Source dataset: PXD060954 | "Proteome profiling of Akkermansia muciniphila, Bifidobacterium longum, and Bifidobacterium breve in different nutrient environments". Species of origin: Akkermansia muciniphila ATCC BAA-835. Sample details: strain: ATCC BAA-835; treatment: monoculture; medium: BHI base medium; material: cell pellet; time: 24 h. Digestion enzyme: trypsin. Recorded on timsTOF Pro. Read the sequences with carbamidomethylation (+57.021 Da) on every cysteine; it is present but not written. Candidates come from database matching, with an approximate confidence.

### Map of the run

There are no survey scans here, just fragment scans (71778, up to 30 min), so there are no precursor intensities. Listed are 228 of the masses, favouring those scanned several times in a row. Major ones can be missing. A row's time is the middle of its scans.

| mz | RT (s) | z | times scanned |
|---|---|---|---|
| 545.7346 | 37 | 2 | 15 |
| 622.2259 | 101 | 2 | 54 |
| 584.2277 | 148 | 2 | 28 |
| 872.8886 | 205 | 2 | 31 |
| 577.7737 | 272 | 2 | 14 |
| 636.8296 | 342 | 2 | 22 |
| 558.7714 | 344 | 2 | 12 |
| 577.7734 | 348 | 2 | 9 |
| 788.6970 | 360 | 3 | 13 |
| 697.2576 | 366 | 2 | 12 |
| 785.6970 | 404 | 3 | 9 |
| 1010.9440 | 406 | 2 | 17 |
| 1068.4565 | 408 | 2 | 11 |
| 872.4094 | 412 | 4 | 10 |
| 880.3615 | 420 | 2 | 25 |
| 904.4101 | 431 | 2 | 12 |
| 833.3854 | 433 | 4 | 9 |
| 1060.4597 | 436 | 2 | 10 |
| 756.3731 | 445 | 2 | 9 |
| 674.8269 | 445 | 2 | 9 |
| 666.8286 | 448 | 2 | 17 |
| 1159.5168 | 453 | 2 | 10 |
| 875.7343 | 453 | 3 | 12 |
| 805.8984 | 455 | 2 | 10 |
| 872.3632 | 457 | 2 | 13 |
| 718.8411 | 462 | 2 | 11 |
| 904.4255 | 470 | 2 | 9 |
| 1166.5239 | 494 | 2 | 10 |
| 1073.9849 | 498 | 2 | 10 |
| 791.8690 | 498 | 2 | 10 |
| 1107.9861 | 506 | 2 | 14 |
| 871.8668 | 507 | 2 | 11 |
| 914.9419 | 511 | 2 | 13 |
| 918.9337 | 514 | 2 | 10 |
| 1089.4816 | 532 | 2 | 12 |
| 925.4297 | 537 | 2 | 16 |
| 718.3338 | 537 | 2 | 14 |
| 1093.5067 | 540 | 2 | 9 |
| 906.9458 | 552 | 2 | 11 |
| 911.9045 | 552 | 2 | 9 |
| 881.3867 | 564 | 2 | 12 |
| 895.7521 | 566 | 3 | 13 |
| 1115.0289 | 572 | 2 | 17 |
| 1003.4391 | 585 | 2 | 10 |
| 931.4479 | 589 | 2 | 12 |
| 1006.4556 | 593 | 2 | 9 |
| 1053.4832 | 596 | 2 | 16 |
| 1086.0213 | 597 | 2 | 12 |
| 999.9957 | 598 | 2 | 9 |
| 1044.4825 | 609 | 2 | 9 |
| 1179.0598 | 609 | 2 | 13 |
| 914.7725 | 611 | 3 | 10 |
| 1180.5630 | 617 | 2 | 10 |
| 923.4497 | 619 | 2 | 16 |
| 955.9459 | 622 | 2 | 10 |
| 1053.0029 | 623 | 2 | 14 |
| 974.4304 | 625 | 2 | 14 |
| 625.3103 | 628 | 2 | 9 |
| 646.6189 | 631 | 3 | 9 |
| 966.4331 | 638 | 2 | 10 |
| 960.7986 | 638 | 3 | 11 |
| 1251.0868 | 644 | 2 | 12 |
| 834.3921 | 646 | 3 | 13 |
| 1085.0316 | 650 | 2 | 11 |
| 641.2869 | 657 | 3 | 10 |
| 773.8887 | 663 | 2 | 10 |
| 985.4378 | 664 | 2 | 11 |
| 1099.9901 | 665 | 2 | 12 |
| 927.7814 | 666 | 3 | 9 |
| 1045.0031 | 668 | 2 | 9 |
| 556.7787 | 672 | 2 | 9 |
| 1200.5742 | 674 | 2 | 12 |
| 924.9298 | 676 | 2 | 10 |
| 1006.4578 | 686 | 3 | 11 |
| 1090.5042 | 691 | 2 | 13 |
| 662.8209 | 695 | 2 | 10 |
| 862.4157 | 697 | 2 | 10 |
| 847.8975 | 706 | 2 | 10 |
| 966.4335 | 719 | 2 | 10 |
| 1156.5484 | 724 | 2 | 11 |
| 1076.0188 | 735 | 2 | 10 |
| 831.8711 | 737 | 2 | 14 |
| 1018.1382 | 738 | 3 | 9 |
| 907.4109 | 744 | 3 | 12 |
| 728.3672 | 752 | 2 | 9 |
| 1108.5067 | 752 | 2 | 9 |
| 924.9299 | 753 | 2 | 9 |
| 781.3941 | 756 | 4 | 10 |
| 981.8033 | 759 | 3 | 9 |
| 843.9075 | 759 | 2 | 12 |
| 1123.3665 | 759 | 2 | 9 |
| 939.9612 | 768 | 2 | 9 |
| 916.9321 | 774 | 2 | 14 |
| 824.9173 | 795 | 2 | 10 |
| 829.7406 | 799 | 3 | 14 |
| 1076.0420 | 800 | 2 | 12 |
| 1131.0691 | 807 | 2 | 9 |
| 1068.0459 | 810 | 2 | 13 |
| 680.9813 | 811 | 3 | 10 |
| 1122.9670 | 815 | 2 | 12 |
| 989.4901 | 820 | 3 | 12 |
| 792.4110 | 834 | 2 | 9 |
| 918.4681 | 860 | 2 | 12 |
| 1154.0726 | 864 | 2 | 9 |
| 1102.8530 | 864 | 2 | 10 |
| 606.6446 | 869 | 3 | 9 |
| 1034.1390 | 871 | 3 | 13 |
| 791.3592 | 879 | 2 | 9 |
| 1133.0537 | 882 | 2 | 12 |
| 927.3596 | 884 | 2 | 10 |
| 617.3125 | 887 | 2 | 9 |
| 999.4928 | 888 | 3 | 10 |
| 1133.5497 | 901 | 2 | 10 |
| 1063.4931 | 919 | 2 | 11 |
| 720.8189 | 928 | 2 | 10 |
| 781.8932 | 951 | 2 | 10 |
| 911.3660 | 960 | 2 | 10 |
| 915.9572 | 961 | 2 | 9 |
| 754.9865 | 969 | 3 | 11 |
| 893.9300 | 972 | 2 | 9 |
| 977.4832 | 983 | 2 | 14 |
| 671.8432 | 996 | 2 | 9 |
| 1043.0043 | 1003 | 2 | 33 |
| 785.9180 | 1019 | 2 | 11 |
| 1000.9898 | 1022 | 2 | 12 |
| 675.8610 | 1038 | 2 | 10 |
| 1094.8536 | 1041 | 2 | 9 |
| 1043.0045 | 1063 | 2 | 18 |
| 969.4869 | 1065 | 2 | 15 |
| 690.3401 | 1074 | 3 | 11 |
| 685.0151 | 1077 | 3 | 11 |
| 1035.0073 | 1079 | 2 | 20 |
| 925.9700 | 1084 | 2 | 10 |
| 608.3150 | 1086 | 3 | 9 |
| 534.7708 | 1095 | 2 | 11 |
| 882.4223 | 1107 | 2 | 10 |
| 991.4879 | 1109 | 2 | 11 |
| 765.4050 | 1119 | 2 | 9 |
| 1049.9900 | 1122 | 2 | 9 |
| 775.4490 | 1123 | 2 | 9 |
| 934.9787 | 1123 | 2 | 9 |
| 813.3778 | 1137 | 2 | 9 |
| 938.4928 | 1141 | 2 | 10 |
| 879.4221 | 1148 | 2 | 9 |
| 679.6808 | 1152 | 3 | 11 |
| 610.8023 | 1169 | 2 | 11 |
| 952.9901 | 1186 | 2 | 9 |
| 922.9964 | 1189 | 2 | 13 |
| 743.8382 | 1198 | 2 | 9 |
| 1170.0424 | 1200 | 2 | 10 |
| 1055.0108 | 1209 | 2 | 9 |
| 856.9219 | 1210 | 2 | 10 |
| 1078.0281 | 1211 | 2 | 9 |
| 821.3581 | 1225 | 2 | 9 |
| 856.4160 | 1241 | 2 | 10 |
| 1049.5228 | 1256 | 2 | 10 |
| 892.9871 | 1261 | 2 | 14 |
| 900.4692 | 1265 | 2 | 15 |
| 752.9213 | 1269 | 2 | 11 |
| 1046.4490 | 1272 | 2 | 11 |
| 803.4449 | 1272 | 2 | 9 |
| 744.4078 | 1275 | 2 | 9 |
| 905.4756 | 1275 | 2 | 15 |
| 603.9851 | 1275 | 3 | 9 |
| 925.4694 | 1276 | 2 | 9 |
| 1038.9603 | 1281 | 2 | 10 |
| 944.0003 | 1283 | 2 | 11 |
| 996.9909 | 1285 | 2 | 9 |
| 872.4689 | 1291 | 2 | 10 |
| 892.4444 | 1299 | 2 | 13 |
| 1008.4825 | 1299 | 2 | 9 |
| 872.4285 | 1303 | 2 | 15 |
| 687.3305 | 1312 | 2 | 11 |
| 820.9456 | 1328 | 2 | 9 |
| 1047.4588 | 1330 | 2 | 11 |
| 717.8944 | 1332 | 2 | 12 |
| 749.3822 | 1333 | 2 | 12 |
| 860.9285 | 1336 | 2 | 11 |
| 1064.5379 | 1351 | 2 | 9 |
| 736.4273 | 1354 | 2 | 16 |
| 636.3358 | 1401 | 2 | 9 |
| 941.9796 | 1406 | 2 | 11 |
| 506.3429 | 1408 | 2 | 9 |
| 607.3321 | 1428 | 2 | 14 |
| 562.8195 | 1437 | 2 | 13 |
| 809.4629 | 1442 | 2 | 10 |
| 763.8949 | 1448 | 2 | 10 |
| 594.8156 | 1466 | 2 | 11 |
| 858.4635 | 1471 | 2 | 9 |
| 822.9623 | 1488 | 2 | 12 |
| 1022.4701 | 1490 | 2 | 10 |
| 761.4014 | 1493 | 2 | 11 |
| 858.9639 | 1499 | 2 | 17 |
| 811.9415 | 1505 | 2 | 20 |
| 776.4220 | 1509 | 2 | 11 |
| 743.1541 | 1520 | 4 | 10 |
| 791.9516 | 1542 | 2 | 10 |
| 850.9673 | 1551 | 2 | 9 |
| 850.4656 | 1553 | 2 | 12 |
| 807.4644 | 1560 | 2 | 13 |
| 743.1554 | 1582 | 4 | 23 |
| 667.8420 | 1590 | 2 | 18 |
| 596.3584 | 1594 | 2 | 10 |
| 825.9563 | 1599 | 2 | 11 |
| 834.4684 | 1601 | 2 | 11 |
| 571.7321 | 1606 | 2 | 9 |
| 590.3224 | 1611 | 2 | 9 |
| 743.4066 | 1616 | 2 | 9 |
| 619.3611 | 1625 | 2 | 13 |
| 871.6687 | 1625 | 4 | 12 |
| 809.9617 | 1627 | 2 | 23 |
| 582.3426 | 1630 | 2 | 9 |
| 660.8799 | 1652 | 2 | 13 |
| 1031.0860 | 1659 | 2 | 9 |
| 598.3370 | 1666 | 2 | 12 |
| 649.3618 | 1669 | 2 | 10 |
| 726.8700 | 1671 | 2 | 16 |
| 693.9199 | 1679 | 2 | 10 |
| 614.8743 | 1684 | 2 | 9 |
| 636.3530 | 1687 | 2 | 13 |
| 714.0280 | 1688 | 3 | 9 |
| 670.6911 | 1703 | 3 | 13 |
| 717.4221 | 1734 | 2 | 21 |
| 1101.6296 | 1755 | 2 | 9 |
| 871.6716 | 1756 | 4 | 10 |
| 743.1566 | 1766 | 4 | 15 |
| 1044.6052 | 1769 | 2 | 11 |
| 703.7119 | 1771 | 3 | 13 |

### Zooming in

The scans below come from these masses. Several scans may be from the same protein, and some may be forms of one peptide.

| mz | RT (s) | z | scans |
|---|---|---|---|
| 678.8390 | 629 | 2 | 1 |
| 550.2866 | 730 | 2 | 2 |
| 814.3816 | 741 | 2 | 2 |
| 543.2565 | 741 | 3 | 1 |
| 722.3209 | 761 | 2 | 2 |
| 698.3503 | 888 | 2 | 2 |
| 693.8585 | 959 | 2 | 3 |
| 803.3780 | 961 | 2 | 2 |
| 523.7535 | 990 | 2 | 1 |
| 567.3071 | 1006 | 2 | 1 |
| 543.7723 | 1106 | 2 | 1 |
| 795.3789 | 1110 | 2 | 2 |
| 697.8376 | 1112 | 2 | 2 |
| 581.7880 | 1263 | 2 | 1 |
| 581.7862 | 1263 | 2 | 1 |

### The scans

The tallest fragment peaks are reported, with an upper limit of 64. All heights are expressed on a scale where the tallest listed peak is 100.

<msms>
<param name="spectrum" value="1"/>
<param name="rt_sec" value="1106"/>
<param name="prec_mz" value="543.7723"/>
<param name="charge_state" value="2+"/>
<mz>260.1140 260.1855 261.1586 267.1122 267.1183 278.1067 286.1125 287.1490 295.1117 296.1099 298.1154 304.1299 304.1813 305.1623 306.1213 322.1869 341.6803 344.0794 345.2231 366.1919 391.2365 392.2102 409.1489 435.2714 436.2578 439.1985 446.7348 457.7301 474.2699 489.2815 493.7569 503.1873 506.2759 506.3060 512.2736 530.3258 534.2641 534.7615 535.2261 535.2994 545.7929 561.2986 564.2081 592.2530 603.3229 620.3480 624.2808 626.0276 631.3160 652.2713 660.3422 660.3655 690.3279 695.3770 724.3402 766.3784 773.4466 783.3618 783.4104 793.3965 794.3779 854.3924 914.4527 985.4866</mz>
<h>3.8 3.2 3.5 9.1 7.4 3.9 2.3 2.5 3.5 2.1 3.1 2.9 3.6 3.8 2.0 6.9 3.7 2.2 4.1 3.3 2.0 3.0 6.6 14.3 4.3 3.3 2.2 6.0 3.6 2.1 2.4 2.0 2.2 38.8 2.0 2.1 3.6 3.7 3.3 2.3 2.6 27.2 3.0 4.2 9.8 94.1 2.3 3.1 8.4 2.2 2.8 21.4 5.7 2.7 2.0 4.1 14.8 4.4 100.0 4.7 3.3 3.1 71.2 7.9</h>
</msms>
Peak annotations:
| m/z | ion |
|---|---|
| 261.1586 | LF internal |
| 295.1117 | MY internal |
| 304.1299 | b3 |
| 305.1623 | y2-NH3 |
| 322.1869 | y2 |
| 392.2102 | y6++ |
| 409.1489 | MYN internal |
| 435.2714 | y3 |
| 457.7301 | y7++ |
| 489.2815 | y4-NH3 |
| 506.3060 | y4 |
| 534.7615 | prec-H2O++ |
| 564.2081 | b5-NH3 |
| 603.3229 | y5-NH3 |
| 620.3480 | y5 |
| 624.2808 | a6 |
| 652.2713 | b6 |
| 766.3784 | y6-NH3 |
| 783.4104 | y6 |
| 914.4527 | y7 |
| 985.4866 | y8 |
Suggested sequence: TAMYNALFR
P(correct): 99%
From: 4-alpha-glucanotransferase (Amuc_1621, B2ULZ7)

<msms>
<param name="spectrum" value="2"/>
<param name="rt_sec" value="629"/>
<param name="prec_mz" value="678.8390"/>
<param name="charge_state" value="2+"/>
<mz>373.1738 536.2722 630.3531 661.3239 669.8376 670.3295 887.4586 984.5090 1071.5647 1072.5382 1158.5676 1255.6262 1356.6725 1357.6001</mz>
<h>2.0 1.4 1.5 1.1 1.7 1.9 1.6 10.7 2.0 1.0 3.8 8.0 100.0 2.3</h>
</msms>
Peak annotations:
| m/z | ion |
|---|---|
| 373.1738 | b4 |
| 536.2722 | y9++ |
| 630.3531 | y5 |
| 669.8376 | prec-H2O++ |
| 670.3295 | prec-NH3++ |
| 887.4586 | y7 |
| 984.5090 | y8 |
| 1158.5676 | y10 |
| 1255.6262 | y11 |
| 1356.6725 | prec |
Suggested sequence: TPSSPEQENIVR
P(correct): 99%
From: 4-alpha-glucanotransferase (Amuc_1621, B2ULZ7)

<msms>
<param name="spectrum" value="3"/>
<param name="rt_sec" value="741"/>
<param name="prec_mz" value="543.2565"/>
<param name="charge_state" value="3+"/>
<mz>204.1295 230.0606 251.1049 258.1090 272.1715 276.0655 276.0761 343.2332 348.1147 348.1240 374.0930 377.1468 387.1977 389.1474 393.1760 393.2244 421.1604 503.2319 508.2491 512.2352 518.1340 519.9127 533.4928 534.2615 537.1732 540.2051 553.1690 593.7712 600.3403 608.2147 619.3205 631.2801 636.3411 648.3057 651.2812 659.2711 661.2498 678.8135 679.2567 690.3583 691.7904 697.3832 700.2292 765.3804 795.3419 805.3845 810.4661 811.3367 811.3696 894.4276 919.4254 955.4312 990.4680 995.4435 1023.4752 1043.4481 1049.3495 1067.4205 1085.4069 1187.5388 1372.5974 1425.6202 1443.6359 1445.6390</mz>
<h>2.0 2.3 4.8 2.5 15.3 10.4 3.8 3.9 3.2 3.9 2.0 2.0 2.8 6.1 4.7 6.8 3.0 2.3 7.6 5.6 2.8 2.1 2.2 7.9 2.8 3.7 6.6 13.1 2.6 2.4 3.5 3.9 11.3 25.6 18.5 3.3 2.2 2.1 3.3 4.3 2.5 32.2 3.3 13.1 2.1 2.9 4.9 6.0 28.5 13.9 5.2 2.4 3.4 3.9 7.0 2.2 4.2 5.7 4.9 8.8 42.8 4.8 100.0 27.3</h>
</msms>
Peak annotations:
| m/z | ion |
|---|---|
| 258.1090 | AAD internal |
| 393.2244 | y3 |
| 503.2319 | y8-H2O++ |
| 508.2491 | y4 |
| 512.2352 | y8++ |
| 593.7712 | y9++ |
| 619.3205 | y5-NH3 |
| 636.3411 | y5 |
| 651.2812 | y10++ |
| 765.3804 | y6 |
| 894.4276 | y7 |
| 1023.4752 | y8 |
| 1372.5974 | y11 |
| 1425.6202 | y12-H2O |
| 1443.6359 | y12 |
Suggested sequence: AIAADYEEEKDFAR
P(correct): 99%
From: 4-alpha-glucanotransferase (Amuc_1621, B2ULZ7)
Probably mixed in: DCYNFDPR (2+, m/z 543.72): y2 272.1715, b2 276.0655, y3 387.1977, y4 534.2615, b4 553.1690, y5 648.3057, y6 811.3696

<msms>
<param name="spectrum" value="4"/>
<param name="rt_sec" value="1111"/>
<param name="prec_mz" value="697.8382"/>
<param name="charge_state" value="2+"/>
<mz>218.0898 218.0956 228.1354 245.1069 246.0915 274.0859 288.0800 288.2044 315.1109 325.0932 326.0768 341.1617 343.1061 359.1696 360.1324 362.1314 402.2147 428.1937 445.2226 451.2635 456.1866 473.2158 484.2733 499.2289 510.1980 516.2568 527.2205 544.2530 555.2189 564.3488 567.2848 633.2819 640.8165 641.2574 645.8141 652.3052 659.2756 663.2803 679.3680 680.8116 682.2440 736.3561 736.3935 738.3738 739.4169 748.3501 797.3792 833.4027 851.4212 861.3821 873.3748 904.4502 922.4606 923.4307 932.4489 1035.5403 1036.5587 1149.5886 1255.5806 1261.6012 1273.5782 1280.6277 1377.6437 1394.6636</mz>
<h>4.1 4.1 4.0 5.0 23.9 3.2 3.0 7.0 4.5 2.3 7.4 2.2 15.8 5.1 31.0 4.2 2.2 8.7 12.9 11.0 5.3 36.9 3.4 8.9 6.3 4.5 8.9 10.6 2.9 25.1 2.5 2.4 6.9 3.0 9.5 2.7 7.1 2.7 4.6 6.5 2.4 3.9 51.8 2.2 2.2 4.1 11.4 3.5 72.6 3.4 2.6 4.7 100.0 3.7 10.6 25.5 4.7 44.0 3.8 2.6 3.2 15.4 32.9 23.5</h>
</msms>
Peak annotations:
| m/z | ion |
|---|---|
| 218.0956 | a2 |
| 228.1354 | NL internal |
| 246.0915 | b2 |
| 288.0800 | DGD internal |
| 288.2044 | y2 |
| 343.1061 | b3-NH3 |
| 360.1324 | b3 |
| 445.2226 | a4 |
| 451.2635 | y3 |
| 456.1866 | b4-NH3 |
| 473.2158 | b4 |
| 516.2568 | a5 |
| 527.2205 | b5-NH3 |
| 544.2530 | b5 |
| 564.3488 | y4 |
| 640.8165 | y11++ |
| 659.2756 | b6 |
| 679.3680 | y5 |
| 736.3935 | y6 |
| 833.4027 | y7-H2O |
| 851.4212 | y7 |
| 904.4502 | y8-H2O |
| 922.4606 | y8 |
| 1035.5403 | y9 |
| 1149.5886 | y10 |
| 1280.6277 | y11 |
| 1394.6636 | prec |
Suggested sequence: NMNLADGDLYLR
P(correct): 99%
From: 4-alpha-glucanotransferase (Amuc_1621, B2ULZ7)

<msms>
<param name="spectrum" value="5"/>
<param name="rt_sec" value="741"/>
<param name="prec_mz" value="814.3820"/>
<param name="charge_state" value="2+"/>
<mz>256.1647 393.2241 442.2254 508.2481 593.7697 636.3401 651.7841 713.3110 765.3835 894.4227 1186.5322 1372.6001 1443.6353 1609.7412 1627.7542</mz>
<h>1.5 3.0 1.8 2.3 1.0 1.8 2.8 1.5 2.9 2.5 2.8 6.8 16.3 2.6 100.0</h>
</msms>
The same neutral mass as scan 3, at another charge and at about the same time. Shared peaks include that scan's y3, y4, y5, y6, y7, y9++, y11 and y12.
Peak annotations:
| m/z | ion |
|---|---|
| 256.1647 | b3 |
| 393.2241 | y3 |
| 442.2254 | b5 |
| 508.2481 | y4 |
| 593.7697 | y9++ |
| 636.3401 | y5 |
| 713.3110 | y12-H2O++ |
| 765.3835 | y6 |
| 894.4227 | y7 |
| 1186.5322 | y9 |
| 1372.6001 | y11 |
| 1443.6353 | y12 |
| 1627.7542 | prec |
Suggested sequence: AIAADYEEEKDFAR
P(correct): 99%
From: 4-alpha-glucanotransferase (Amuc_1621, B2ULZ7)

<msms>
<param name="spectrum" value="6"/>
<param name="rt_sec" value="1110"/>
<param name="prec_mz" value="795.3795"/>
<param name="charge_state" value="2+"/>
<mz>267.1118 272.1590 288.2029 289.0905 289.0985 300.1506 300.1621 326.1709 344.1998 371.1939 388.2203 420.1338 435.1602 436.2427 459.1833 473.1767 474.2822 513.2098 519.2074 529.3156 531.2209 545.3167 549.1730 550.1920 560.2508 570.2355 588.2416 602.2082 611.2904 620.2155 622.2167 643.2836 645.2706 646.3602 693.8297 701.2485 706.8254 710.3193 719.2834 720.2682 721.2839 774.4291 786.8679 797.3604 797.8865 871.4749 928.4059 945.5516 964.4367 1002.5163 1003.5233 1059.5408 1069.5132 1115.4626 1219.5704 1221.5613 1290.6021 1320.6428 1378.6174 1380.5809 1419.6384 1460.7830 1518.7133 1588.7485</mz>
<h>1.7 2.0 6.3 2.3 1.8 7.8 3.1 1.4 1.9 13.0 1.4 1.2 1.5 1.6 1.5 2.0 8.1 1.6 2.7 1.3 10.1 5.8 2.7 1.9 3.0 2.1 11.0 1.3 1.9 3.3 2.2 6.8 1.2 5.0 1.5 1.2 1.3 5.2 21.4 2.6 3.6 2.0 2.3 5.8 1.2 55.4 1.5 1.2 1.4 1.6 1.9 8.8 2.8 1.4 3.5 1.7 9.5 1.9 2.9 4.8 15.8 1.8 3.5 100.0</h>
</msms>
Peak annotations:
| m/z | ion |
|---|---|
| 272.1590 | a3 |
| 288.2029 | y2 |
| 300.1506 | b3 |
| 371.1939 | b4 |
| 420.1338 | ACGM internal |
| 436.2427 | y7++ |
| 474.2822 | y3 |
| 513.2098 | b5-H2O |
| 531.2209 | b5 |
| 545.3167 | y4 |
| 560.2508 | a6 |
| 570.2355 | b6-H2O |
| 588.2416 | b6 |
| 646.3602 | y5 |
| 710.3193 | y12++ |
| 719.2834 | b7 |
| 774.4291 | y6 |
| 786.8679 | prec-NH3++ |
| 871.4749 | y7 |
| 1002.5163 | y8 |
| 1003.5233 | y8 isotope |
| 1059.5408 | y9 |
| 1219.5704 | y10 |
| 1290.6021 | y11 |
| 1419.6384 | y12 |
| 1518.7133 | y13 |
Suggested sequence: AVEACGMPQTAWLR
P(correct): 99%
From: 4-alpha-glucanotransferase (Amuc_1621, B2ULZ7)

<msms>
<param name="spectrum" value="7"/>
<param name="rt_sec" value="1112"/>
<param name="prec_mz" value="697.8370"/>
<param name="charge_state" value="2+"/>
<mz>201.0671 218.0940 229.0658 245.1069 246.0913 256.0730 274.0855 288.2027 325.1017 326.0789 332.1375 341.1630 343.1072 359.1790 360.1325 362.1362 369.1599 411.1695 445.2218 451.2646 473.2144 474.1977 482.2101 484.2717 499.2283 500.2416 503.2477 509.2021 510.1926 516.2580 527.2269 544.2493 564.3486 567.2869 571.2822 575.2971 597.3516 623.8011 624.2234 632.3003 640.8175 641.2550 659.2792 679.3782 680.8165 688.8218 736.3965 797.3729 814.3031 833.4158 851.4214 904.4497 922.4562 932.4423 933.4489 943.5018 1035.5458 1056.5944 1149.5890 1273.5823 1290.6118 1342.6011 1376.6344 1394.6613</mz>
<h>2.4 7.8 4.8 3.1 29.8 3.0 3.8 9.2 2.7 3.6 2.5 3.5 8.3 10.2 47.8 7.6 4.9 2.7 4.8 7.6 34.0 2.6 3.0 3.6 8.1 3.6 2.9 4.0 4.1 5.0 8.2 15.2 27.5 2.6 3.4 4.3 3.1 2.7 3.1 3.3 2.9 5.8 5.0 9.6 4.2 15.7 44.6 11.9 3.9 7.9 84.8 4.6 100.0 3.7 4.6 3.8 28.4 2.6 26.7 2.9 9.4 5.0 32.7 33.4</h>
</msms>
The same precursor as scan 4 and at about the same time. Recurring here: that scan's y4, y5, y6, y7, y8, y9, y10 and y11++.
Peak annotations:
| m/z | ion |
|---|---|
| 218.0940 | a2 |
| 229.0658 | b2-NH3 |
| 246.0913 | b2 |
| 288.2027 | y2 |
| 332.1375 | a3 |
| 343.1072 | b3-NH3 |
| 360.1325 | b3 |
| 445.2218 | a4 |
| 451.2646 | y3 |
| 473.2144 | b4 |
| 516.2580 | a5 |
| 527.2269 | b5-NH3 |
| 544.2493 | b5 |
| 564.3486 | y4 |
| 575.2971 | y10++ |
| 632.3003 | y11-NH3++ |
| 640.8175 | y11++ |
| 659.2792 | b6 |
| 679.3782 | y5 |
| 736.3965 | y6 |
| 814.3031 | b8-NH3 |
| 833.4158 | y7-H2O |
| 851.4214 | y7 |
| 904.4497 | y8-H2O |
| 922.4562 | y8 |
| 1035.5458 | y9 |
| 1149.5890 | y10 |
| 1394.6613 | prec |
Suggested sequence: NMNLADGDLYLR
P(correct): 99%
From: 4-alpha-glucanotransferase (Amuc_1621, B2ULZ7)

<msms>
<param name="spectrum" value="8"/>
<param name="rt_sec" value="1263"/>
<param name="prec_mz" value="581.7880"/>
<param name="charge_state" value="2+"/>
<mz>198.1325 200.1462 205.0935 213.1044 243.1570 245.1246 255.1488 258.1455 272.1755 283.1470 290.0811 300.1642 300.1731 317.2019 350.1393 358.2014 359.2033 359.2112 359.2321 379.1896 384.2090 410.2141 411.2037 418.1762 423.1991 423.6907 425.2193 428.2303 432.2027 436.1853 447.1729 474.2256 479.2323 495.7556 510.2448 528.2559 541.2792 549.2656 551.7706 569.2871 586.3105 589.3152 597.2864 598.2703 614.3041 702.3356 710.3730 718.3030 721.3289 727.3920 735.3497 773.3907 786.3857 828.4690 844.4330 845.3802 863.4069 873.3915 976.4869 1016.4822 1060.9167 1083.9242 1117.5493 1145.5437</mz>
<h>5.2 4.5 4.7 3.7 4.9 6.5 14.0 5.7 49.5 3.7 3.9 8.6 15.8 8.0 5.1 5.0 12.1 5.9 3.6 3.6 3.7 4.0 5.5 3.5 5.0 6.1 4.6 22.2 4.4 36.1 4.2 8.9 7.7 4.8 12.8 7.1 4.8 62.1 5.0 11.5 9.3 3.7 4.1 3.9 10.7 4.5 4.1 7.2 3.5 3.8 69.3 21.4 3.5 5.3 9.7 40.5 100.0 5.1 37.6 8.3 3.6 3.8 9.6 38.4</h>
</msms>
Peak annotations:
| m/z | ion |
|---|---|
| 258.1455 | y2-H2O |
| 272.1755 | a2 |
| 290.0811 | CE internal |
| 300.1731 | b2 |
| 410.2141 | b3-H2O |
| 411.2037 | b3-NH3 |
| 418.1762 | y3-H2O |
| 423.1991 | y6-H2O++ |
| 423.6907 | y6-NH3++ |
| 428.2303 | b3 |
| 432.2027 | y6++ |
| 436.1853 | y3 |
| 549.2656 | y4 |
| 586.3105 | a4 |
| 597.2864 | b4-NH3 |
| 614.3041 | b4 |
| 710.3730 | b5-NH3 |
| 727.3920 | b5 |
| 735.3497 | y5 |
| 863.4069 | y6 |
| 976.4869 | y7 |
| 1016.4822 | b7 |
Suggested sequence: WLQWLCEK
P(correct): 99%
From: 4-alpha-glucanotransferase (Amuc_1621, B2ULZ7)

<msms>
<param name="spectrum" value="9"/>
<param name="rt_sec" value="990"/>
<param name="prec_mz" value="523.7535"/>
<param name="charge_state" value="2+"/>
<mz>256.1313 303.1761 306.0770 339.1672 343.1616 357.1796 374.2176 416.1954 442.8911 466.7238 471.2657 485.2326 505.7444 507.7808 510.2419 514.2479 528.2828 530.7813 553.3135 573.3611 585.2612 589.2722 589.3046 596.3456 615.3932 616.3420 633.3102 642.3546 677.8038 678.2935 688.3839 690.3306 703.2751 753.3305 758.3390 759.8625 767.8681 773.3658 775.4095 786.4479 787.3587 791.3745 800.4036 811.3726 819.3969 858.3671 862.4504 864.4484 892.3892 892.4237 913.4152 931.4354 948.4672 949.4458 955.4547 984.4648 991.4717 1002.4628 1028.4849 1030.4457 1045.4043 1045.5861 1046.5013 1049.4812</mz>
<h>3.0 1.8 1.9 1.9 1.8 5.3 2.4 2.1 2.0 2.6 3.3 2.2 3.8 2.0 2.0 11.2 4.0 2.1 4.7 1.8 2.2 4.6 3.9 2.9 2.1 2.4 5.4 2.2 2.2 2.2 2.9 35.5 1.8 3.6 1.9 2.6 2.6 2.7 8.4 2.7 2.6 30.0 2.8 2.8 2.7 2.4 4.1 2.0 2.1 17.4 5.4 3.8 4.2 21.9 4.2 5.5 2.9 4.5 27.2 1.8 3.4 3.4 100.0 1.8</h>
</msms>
Peak annotations:
| m/z | ion |
|---|---|
| 256.1313 | b3 |
| 339.1672 | b4-H2O |
| 357.1796 | b4 |
| 633.3102 | y5 |
| 690.3306 | y6 |
| 773.3658 | y7-H2O |
| 791.3745 | y7 |
| 892.4237 | y8 |
| 931.4354 | y9-H2O |
| 949.4458 | y9 |
| 1046.5013 | prec |
Suggested sequence: PGTTGGTNWR
P(correct): 99%
From: 4-alpha-glucanotransferase (Amuc_1621, B2ULZ7)

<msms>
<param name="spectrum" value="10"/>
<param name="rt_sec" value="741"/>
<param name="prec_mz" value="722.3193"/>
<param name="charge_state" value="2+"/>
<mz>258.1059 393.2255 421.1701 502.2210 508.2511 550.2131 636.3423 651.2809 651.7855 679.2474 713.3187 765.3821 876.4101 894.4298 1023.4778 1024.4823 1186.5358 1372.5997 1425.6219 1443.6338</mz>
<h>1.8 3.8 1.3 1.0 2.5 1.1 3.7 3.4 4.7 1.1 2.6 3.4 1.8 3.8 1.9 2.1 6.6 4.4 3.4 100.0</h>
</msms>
Relative to scan 3, the neutral mass is about 184.12 Da lighter. Recurring here: that scan's y3, y4, y5, y6, y7, y8, y10++ and y11.
Peak annotations:
| m/z | ion |
|---|---|
| 258.1059 | b3 |
| 393.2255 | y3 |
| 421.1701 | b4 |
| 508.2511 | y4 |
| 550.2131 | b5 |
| 636.3423 | y5 |
| 651.2809 | y10++ |
| 651.7855 | y10++ isotope |
| 679.2474 | b6 |
| 713.3187 | prec-H2O++ |
| 765.3821 | y6 |
| 876.4101 | y7-H2O |
| 894.4298 | y7 |
| 1023.4778 | y8 |
| 1024.4823 | y8 isotope |
| 1186.5358 | y9 |
| 1372.5997 | y11 |
| 1443.6338 | prec |
Suggested sequence: AADYEEEKDFAR
P(correct): 99%
From: 4-alpha-glucanotransferase (Amuc_1621, B2ULZ7)

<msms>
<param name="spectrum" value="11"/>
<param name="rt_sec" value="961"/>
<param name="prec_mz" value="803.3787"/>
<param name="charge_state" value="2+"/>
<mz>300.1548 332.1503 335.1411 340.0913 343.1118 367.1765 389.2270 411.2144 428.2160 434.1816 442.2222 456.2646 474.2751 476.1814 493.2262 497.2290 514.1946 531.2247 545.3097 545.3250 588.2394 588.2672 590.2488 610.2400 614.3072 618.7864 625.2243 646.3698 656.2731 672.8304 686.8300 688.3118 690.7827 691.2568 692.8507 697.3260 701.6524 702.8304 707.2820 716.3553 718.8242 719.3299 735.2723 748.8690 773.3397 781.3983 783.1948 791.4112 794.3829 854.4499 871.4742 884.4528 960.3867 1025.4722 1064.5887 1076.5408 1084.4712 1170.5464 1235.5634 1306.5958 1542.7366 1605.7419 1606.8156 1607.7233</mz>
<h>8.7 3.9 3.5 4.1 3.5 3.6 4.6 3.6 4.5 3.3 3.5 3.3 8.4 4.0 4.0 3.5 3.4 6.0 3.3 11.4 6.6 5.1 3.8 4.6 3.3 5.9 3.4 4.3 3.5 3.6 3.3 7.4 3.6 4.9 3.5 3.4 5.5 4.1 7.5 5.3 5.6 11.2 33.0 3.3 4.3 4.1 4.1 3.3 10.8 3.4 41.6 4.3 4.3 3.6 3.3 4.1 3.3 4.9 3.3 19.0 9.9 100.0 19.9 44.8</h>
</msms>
Against scan 6, this peptide measures about 16.00 Da heavier. Recurring here: scan 6's b3, b5, b6, y3, y4, y5 and y7. Shifted by that mass: that scan's b7 to 735.2723, y10 to 1235.5634, y11 to 1306.5958.
Peak annotations:
| m/z | ion |
|---|---|
| 300.1548 | b3 |
| 474.2751 | y3 |
| 531.2247 | b5 |
| 545.3250 | y4 |
| 588.2394 | b6 |
| 646.3698 | y5 |
| 707.2820 | a7 |
| 735.2723 | b7 |
| 794.3829 | prec-H2O++ |
| 854.4499 | y7-NH3 |
| 871.4742 | y7 |
| 960.3867 | b9 |
| 1235.5634 | y10 |
| 1306.5958 | y11 |
| 1605.7419 | prec |
Suggested sequence: AVEACGM[Oxidation]PQTAWLR
P(correct): 99%
From: 4-alpha-glucanotransferase (Amuc_1621, B2ULZ7)

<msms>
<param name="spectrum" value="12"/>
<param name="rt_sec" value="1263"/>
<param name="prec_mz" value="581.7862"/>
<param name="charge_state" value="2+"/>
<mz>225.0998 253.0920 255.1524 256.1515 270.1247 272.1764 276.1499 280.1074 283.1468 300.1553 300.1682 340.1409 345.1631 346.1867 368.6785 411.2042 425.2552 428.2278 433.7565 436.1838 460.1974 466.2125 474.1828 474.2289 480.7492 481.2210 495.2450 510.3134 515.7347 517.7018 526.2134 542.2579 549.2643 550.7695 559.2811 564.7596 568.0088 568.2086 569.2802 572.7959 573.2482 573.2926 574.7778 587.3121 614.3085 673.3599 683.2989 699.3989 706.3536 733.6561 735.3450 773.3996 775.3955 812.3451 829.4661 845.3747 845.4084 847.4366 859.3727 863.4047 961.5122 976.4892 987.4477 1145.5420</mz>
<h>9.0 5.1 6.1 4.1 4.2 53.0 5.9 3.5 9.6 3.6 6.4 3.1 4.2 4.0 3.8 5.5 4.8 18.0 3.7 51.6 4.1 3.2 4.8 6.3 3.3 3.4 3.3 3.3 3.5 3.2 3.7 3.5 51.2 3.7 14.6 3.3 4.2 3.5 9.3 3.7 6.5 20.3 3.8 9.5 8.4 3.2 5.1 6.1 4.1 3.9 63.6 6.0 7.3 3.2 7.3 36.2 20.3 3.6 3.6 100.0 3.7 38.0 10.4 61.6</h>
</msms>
The same precursor as scan 8 and at about the same time. Shared peaks include that scan's b2, b3, b4, y3, y4, y5, y6 and y7.
Peak annotations:
| m/z | ion |
|---|---|
| 272.1764 | a2 |
| 276.1499 | y2 |
| 300.1682 | b2 |
| 411.2042 | b3-NH3 |
| 428.2278 | b3 |
| 436.1838 | y3 |
| 460.1974 | WLC internal |
| 549.2643 | y4 |
| 614.3085 | b4 |
| 735.3450 | y5 |
| 863.4047 | y6 |
| 976.4892 | y7 |
Suggested sequence: WLQWLCEK
P(correct): 99%
From: 4-alpha-glucanotransferase (Amuc_1621, B2ULZ7)

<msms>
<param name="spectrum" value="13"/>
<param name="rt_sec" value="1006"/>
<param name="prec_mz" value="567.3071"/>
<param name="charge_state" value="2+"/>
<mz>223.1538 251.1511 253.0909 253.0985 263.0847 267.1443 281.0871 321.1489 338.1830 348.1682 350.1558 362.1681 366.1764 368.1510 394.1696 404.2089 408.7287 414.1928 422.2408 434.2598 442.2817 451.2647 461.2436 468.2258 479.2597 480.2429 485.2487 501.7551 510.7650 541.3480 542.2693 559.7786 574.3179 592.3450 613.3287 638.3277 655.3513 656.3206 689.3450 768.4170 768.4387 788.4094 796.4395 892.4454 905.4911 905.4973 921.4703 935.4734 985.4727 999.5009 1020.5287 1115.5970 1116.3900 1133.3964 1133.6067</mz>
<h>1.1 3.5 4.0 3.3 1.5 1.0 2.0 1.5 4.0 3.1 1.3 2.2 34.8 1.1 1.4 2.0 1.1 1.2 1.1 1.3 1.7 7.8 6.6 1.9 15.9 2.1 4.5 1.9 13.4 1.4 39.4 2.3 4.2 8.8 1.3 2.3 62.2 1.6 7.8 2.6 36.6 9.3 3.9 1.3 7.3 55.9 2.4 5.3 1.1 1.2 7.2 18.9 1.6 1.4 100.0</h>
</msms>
Peak annotations:
| m/z | ion |
|---|---|
| 223.1538 | HI-CO internal |
| 251.1511 | HI internal |
| 253.0909 | DH internal |
| 338.1830 | y2 |
| 348.1682 | b3-H2O |
| 366.1764 | b3 |
| 451.2647 | a4 |
| 461.2436 | b4-H2O |
| 468.2258 | y3-NH3 |
| 479.2597 | b4 |
| 485.2487 | y3 |
| 501.7551 | y8-H2O++ |
| 510.7650 | y8++ |
| 542.2693 | y4 |
| 592.3450 | b5 |
| 638.3277 | y5-NH3 |
| 655.3513 | y5 |
| 768.4387 | y6 |
| 796.4395 | b7 |
| 905.4973 | y7 |
| 1020.5287 | y8 |
| 1133.6067 | prec |
Suggested sequence: IDHILGFYR
P(correct): 99%
From: 4-alpha-glucanotransferase (Amuc_1621, B2ULZ7)

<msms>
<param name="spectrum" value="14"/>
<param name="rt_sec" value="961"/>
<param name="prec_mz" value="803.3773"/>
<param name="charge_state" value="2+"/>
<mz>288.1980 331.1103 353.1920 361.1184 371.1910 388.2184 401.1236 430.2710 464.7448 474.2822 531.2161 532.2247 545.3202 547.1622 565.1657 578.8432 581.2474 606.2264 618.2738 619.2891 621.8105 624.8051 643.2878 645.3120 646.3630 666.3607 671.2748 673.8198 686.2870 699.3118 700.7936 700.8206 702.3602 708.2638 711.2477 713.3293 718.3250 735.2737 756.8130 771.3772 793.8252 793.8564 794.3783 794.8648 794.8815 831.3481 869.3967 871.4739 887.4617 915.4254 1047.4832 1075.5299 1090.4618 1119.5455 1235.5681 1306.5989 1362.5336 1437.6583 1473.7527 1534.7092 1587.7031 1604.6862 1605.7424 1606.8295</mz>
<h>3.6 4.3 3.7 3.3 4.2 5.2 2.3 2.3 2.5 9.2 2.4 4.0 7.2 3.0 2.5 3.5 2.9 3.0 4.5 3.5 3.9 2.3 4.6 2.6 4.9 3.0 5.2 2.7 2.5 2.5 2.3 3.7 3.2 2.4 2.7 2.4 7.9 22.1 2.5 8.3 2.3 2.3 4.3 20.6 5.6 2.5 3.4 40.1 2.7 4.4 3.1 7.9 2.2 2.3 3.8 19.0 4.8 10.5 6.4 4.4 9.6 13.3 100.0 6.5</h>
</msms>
The same precursor as scan 11 and at about the same time. The peaks in common include scan 11's b5, b7, y3, y4, y5, y7, y10 and y11.
Peak annotations:
| m/z | ion |
|---|---|
| 288.1980 | y2 |
| 361.1184 | EAC internal |
| 371.1910 | b4 |
| 474.2822 | y3 |
| 531.2161 | b5 |
| 545.3202 | y4 |
| 646.3630 | y5 |
| 671.2748 | b7-CH4SO |
| 718.3250 | y12++ |
| 735.2737 | b7 |
| 771.3772 | prec-CH4SO++ |
| 794.3783 | prec-H2O++ |
| 794.8648 | prec-NH3++ |
| 794.8815 | prec-H2O++ isotope |
| 871.4739 | y7 |
| 1075.5299 | y9 |
| 1235.5681 | y10 |
| 1306.5989 | y11 |
| 1534.7092 | y13 |
| 1605.7424 | prec |
Suggested sequence: AVEACGM[Oxidation]PQTAWLR
P(correct): 99%
From: 4-alpha-glucanotransferase (Amuc_1621, B2ULZ7)

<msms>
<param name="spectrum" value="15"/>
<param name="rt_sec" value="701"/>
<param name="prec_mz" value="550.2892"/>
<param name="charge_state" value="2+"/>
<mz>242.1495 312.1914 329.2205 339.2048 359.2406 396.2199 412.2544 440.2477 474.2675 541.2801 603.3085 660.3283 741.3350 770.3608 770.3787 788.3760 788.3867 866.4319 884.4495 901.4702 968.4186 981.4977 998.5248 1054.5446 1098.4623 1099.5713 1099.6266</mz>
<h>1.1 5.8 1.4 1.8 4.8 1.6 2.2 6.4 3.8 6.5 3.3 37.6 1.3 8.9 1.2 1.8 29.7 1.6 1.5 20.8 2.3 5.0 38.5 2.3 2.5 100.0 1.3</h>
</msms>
Peak annotations:
| m/z | ion |
|---|---|
| 242.1495 | LQ internal |
| 312.1914 | b3 |
| 359.2406 | y3 |
| 396.2199 | PLQG internal |
| 412.2544 | a4 |
| 440.2477 | b4 |
| 474.2675 | y4 |
| 541.2801 | prec-H2O++ |
| 603.3085 | y5 |
| 660.3283 | y6 |
| 741.3350 | b7 |
| 770.3787 | y7-H2O |
| 788.3867 | y7 |
| 884.4495 | y8-NH3 |
| 901.4702 | y8 |
| 981.4977 | y9-NH3 |
| 998.5248 | y9 |
| 1099.5713 | prec |
Suggested sequence: TPLQGEDAIR
P(correct): 99%
From: 4-alpha-glucanotransferase (Amuc_1621, B2ULZ7)

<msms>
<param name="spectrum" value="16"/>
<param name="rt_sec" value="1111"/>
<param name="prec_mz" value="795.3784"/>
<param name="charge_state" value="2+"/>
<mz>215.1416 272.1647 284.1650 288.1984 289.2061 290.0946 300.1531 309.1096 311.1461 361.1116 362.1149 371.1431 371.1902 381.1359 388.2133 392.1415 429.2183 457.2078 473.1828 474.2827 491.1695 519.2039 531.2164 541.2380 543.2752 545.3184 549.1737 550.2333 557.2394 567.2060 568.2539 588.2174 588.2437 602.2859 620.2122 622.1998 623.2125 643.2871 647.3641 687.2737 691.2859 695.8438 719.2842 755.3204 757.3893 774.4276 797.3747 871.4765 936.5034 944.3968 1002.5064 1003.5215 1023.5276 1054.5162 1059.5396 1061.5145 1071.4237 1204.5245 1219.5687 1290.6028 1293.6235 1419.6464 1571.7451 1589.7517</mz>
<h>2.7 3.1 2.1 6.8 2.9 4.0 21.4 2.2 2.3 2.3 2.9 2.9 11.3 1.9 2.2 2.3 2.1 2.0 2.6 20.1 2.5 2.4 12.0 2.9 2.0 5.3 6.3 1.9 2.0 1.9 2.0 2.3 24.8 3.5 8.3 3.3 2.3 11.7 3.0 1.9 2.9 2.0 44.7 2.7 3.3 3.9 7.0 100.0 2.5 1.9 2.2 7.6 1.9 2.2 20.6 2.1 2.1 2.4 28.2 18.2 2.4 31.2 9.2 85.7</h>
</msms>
The same precursor as scan 6 and at about the same time. Shared peaks include that scan's y4, y6, y7, y8, y9, y10, y11 and y12.
Peak annotations:
| m/z | ion |
|---|---|
| 272.1647 | a3 |
| 288.1984 | y2 |
| 300.1531 | b3 |
| 371.1902 | b4 |
| 474.2827 | y3 |
| 531.2164 | b5 |
| 545.3184 | y4 |
| 588.2437 | b6 |
| 691.2859 | a7 |
| 719.2842 | b7 |
| 757.3893 | y6-NH3 |
| 774.4276 | y6 |
| 871.4765 | y7 |
| 944.3968 | b9 |
| 1002.5064 | y8 |
| 1059.5396 | y9 |
| 1219.5687 | y10 |
| 1290.6028 | y11 |
| 1419.6464 | y12 |
| 1589.7517 | prec |
Suggested sequence: AVEACGMPQTAWLR
P(correct): 99%
From: 4-alpha-glucanotransferase (Amuc_1621, B2ULZ7)

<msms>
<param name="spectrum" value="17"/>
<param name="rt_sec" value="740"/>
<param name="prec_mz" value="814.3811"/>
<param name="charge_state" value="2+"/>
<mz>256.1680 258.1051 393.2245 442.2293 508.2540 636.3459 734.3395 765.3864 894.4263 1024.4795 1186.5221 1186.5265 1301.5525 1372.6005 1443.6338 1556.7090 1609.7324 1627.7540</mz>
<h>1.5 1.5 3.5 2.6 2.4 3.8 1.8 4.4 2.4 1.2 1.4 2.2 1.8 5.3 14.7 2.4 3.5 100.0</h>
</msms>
Same neutral mass as scan 3, at another charge and at about the same time. Shared peaks include scan 3's y3, y4, y5, y6, y7, y11 and y12.
Peak annotations:
| m/z | ion |
|---|---|
| 256.1680 | b3 |
| 393.2245 | y3 |
| 442.2293 | b5 |
| 508.2540 | y4 |
| 636.3459 | y5 |
| 734.3395 | b7 |
| 765.3864 | y6 |
| 894.4263 | y7 |
| 1186.5265 | y9 |
| 1301.5525 | y10 |
| 1372.6005 | y11 |
| 1443.6338 | y12 |
| 1556.7090 | y13 |
| 1627.7540 | prec |
Suggested sequence: AIAADYEEEKDFAR
P(correct): 99%
From: 4-alpha-glucanotransferase (Amuc_1621, B2ULZ7)

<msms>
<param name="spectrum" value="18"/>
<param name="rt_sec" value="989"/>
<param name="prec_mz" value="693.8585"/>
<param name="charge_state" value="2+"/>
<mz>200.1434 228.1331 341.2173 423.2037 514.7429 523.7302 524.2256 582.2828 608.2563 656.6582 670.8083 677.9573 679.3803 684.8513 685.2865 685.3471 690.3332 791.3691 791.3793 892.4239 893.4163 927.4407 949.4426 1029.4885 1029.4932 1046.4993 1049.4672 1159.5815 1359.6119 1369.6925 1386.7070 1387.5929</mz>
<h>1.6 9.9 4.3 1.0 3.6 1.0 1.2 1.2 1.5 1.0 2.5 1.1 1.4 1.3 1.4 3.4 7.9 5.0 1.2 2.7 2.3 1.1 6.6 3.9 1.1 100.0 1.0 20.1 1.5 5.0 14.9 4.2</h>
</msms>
Against scan 9, the neutral mass is about 340.21 Da heavier. Recurring here: that scan's y6, y7, y8 and y9.
Peak annotations:
| m/z | ion |
|---|---|
| 228.1331 | b2 |
| 341.2173 | b3 |
| 514.7429 | y10-H2O++ |
| 679.3803 | b7-H2O |
| 684.8513 | prec-H2O++ |
| 685.3471 | prec-NH3++ |
| 690.3332 | y6 |
| 791.3793 | y7 |
| 892.4239 | y8 |
| 949.4426 | y9 |
| 1046.4993 | y10 |
| 1159.5815 | y11 |
| 1386.7070 | prec |
Suggested sequence: LNIPGTTGGTNWR
P(correct): 99%
From: 4-alpha-glucanotransferase (Amuc_1621, B2ULZ7)

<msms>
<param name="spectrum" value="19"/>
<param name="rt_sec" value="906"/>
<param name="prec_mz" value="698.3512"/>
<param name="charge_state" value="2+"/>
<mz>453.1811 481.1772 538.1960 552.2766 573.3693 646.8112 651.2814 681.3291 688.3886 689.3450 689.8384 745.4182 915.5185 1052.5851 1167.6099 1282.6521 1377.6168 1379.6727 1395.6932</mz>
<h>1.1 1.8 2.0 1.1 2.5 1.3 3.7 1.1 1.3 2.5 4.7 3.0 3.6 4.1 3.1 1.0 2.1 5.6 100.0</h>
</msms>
Peak annotations:
| m/z | ion |
|---|---|
| 453.1811 | a4 |
| 481.1772 | b4 |
| 538.1960 | b5 |
| 573.3693 | y5 |
| 651.2814 | b6 |
| 688.3886 | y6 |
| 689.3450 | prec-H2O++ |
| 689.8384 | prec-NH3++ |
| 745.4182 | y7 |
| 915.5185 | y9 |
| 1052.5851 | y10 |
| 1167.6099 | y11 |
| 1395.6932 | prec |
Suggested sequence: NNDHGIGDLTALR
P(correct): 99%
From: 4-alpha-glucanotransferase (Amuc_1621, B2ULZ7)

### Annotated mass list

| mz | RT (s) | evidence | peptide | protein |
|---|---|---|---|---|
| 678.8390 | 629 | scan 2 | TPSSPEQENIVR | 4-alpha-glucanotransferase (B2ULZ7) |
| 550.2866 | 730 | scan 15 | TPLQGEDAIR | 4-alpha-glucanotransferase (B2ULZ7) |
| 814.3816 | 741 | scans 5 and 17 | AIAADYEEEKDFAR | 4-alpha-glucanotransferase (B2ULZ7) |
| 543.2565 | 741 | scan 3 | AIAADYEEEKDFAR | 4-alpha-glucanotransferase (B2ULZ7) |
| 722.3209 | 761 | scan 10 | AADYEEEKDFAR | 4-alpha-glucanotransferase (B2ULZ7) |
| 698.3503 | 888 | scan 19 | NNDHGIGDLTALR | 4-alpha-glucanotransferase (B2ULZ7) |
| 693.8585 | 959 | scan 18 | LNIPGTTGGTNWR | 4-alpha-glucanotransferase (B2ULZ7) |
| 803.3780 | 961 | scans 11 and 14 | AVEACGM[Oxidation]PQTAWLR | 4-alpha-glucanotransferase (B2ULZ7) |
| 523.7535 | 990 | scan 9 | PGTTGGTNWR | 4-alpha-glucanotransferase (B2ULZ7) |
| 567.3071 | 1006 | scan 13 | IDHILGFYR | 4-alpha-glucanotransferase (B2ULZ7) |
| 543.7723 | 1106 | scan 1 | TAMYNALFR | 4-alpha-glucanotransferase (B2ULZ7) |
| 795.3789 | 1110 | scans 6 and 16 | AVEACGMPQTAWLR | 4-alpha-glucanotransferase (B2ULZ7) |
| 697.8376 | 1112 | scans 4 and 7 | NMNLADGDLYLR | 4-alpha-glucanotransferase (B2ULZ7) |
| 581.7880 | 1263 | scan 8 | WLQWLCEK | 4-alpha-glucanotransferase (B2ULZ7) |
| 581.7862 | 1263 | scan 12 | WLQWLCEK | 4-alpha-glucanotransferase (B2ULZ7) |

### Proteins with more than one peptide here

- Scans 1, 2, 3, 4, 5, 6, 7, 8, 9, 10, 11, 12, 13, 14, 15, 16, 17, 18 and 19: 12 peptides of 4-alpha-glucanotransferase (Amuc_1621, B2ULZ7). These scans cover residues 23-35, 187-208, 307-315, 360-371, 468-479, 512-520, 540-552, 559-572 and 581-590 of its 623 residues.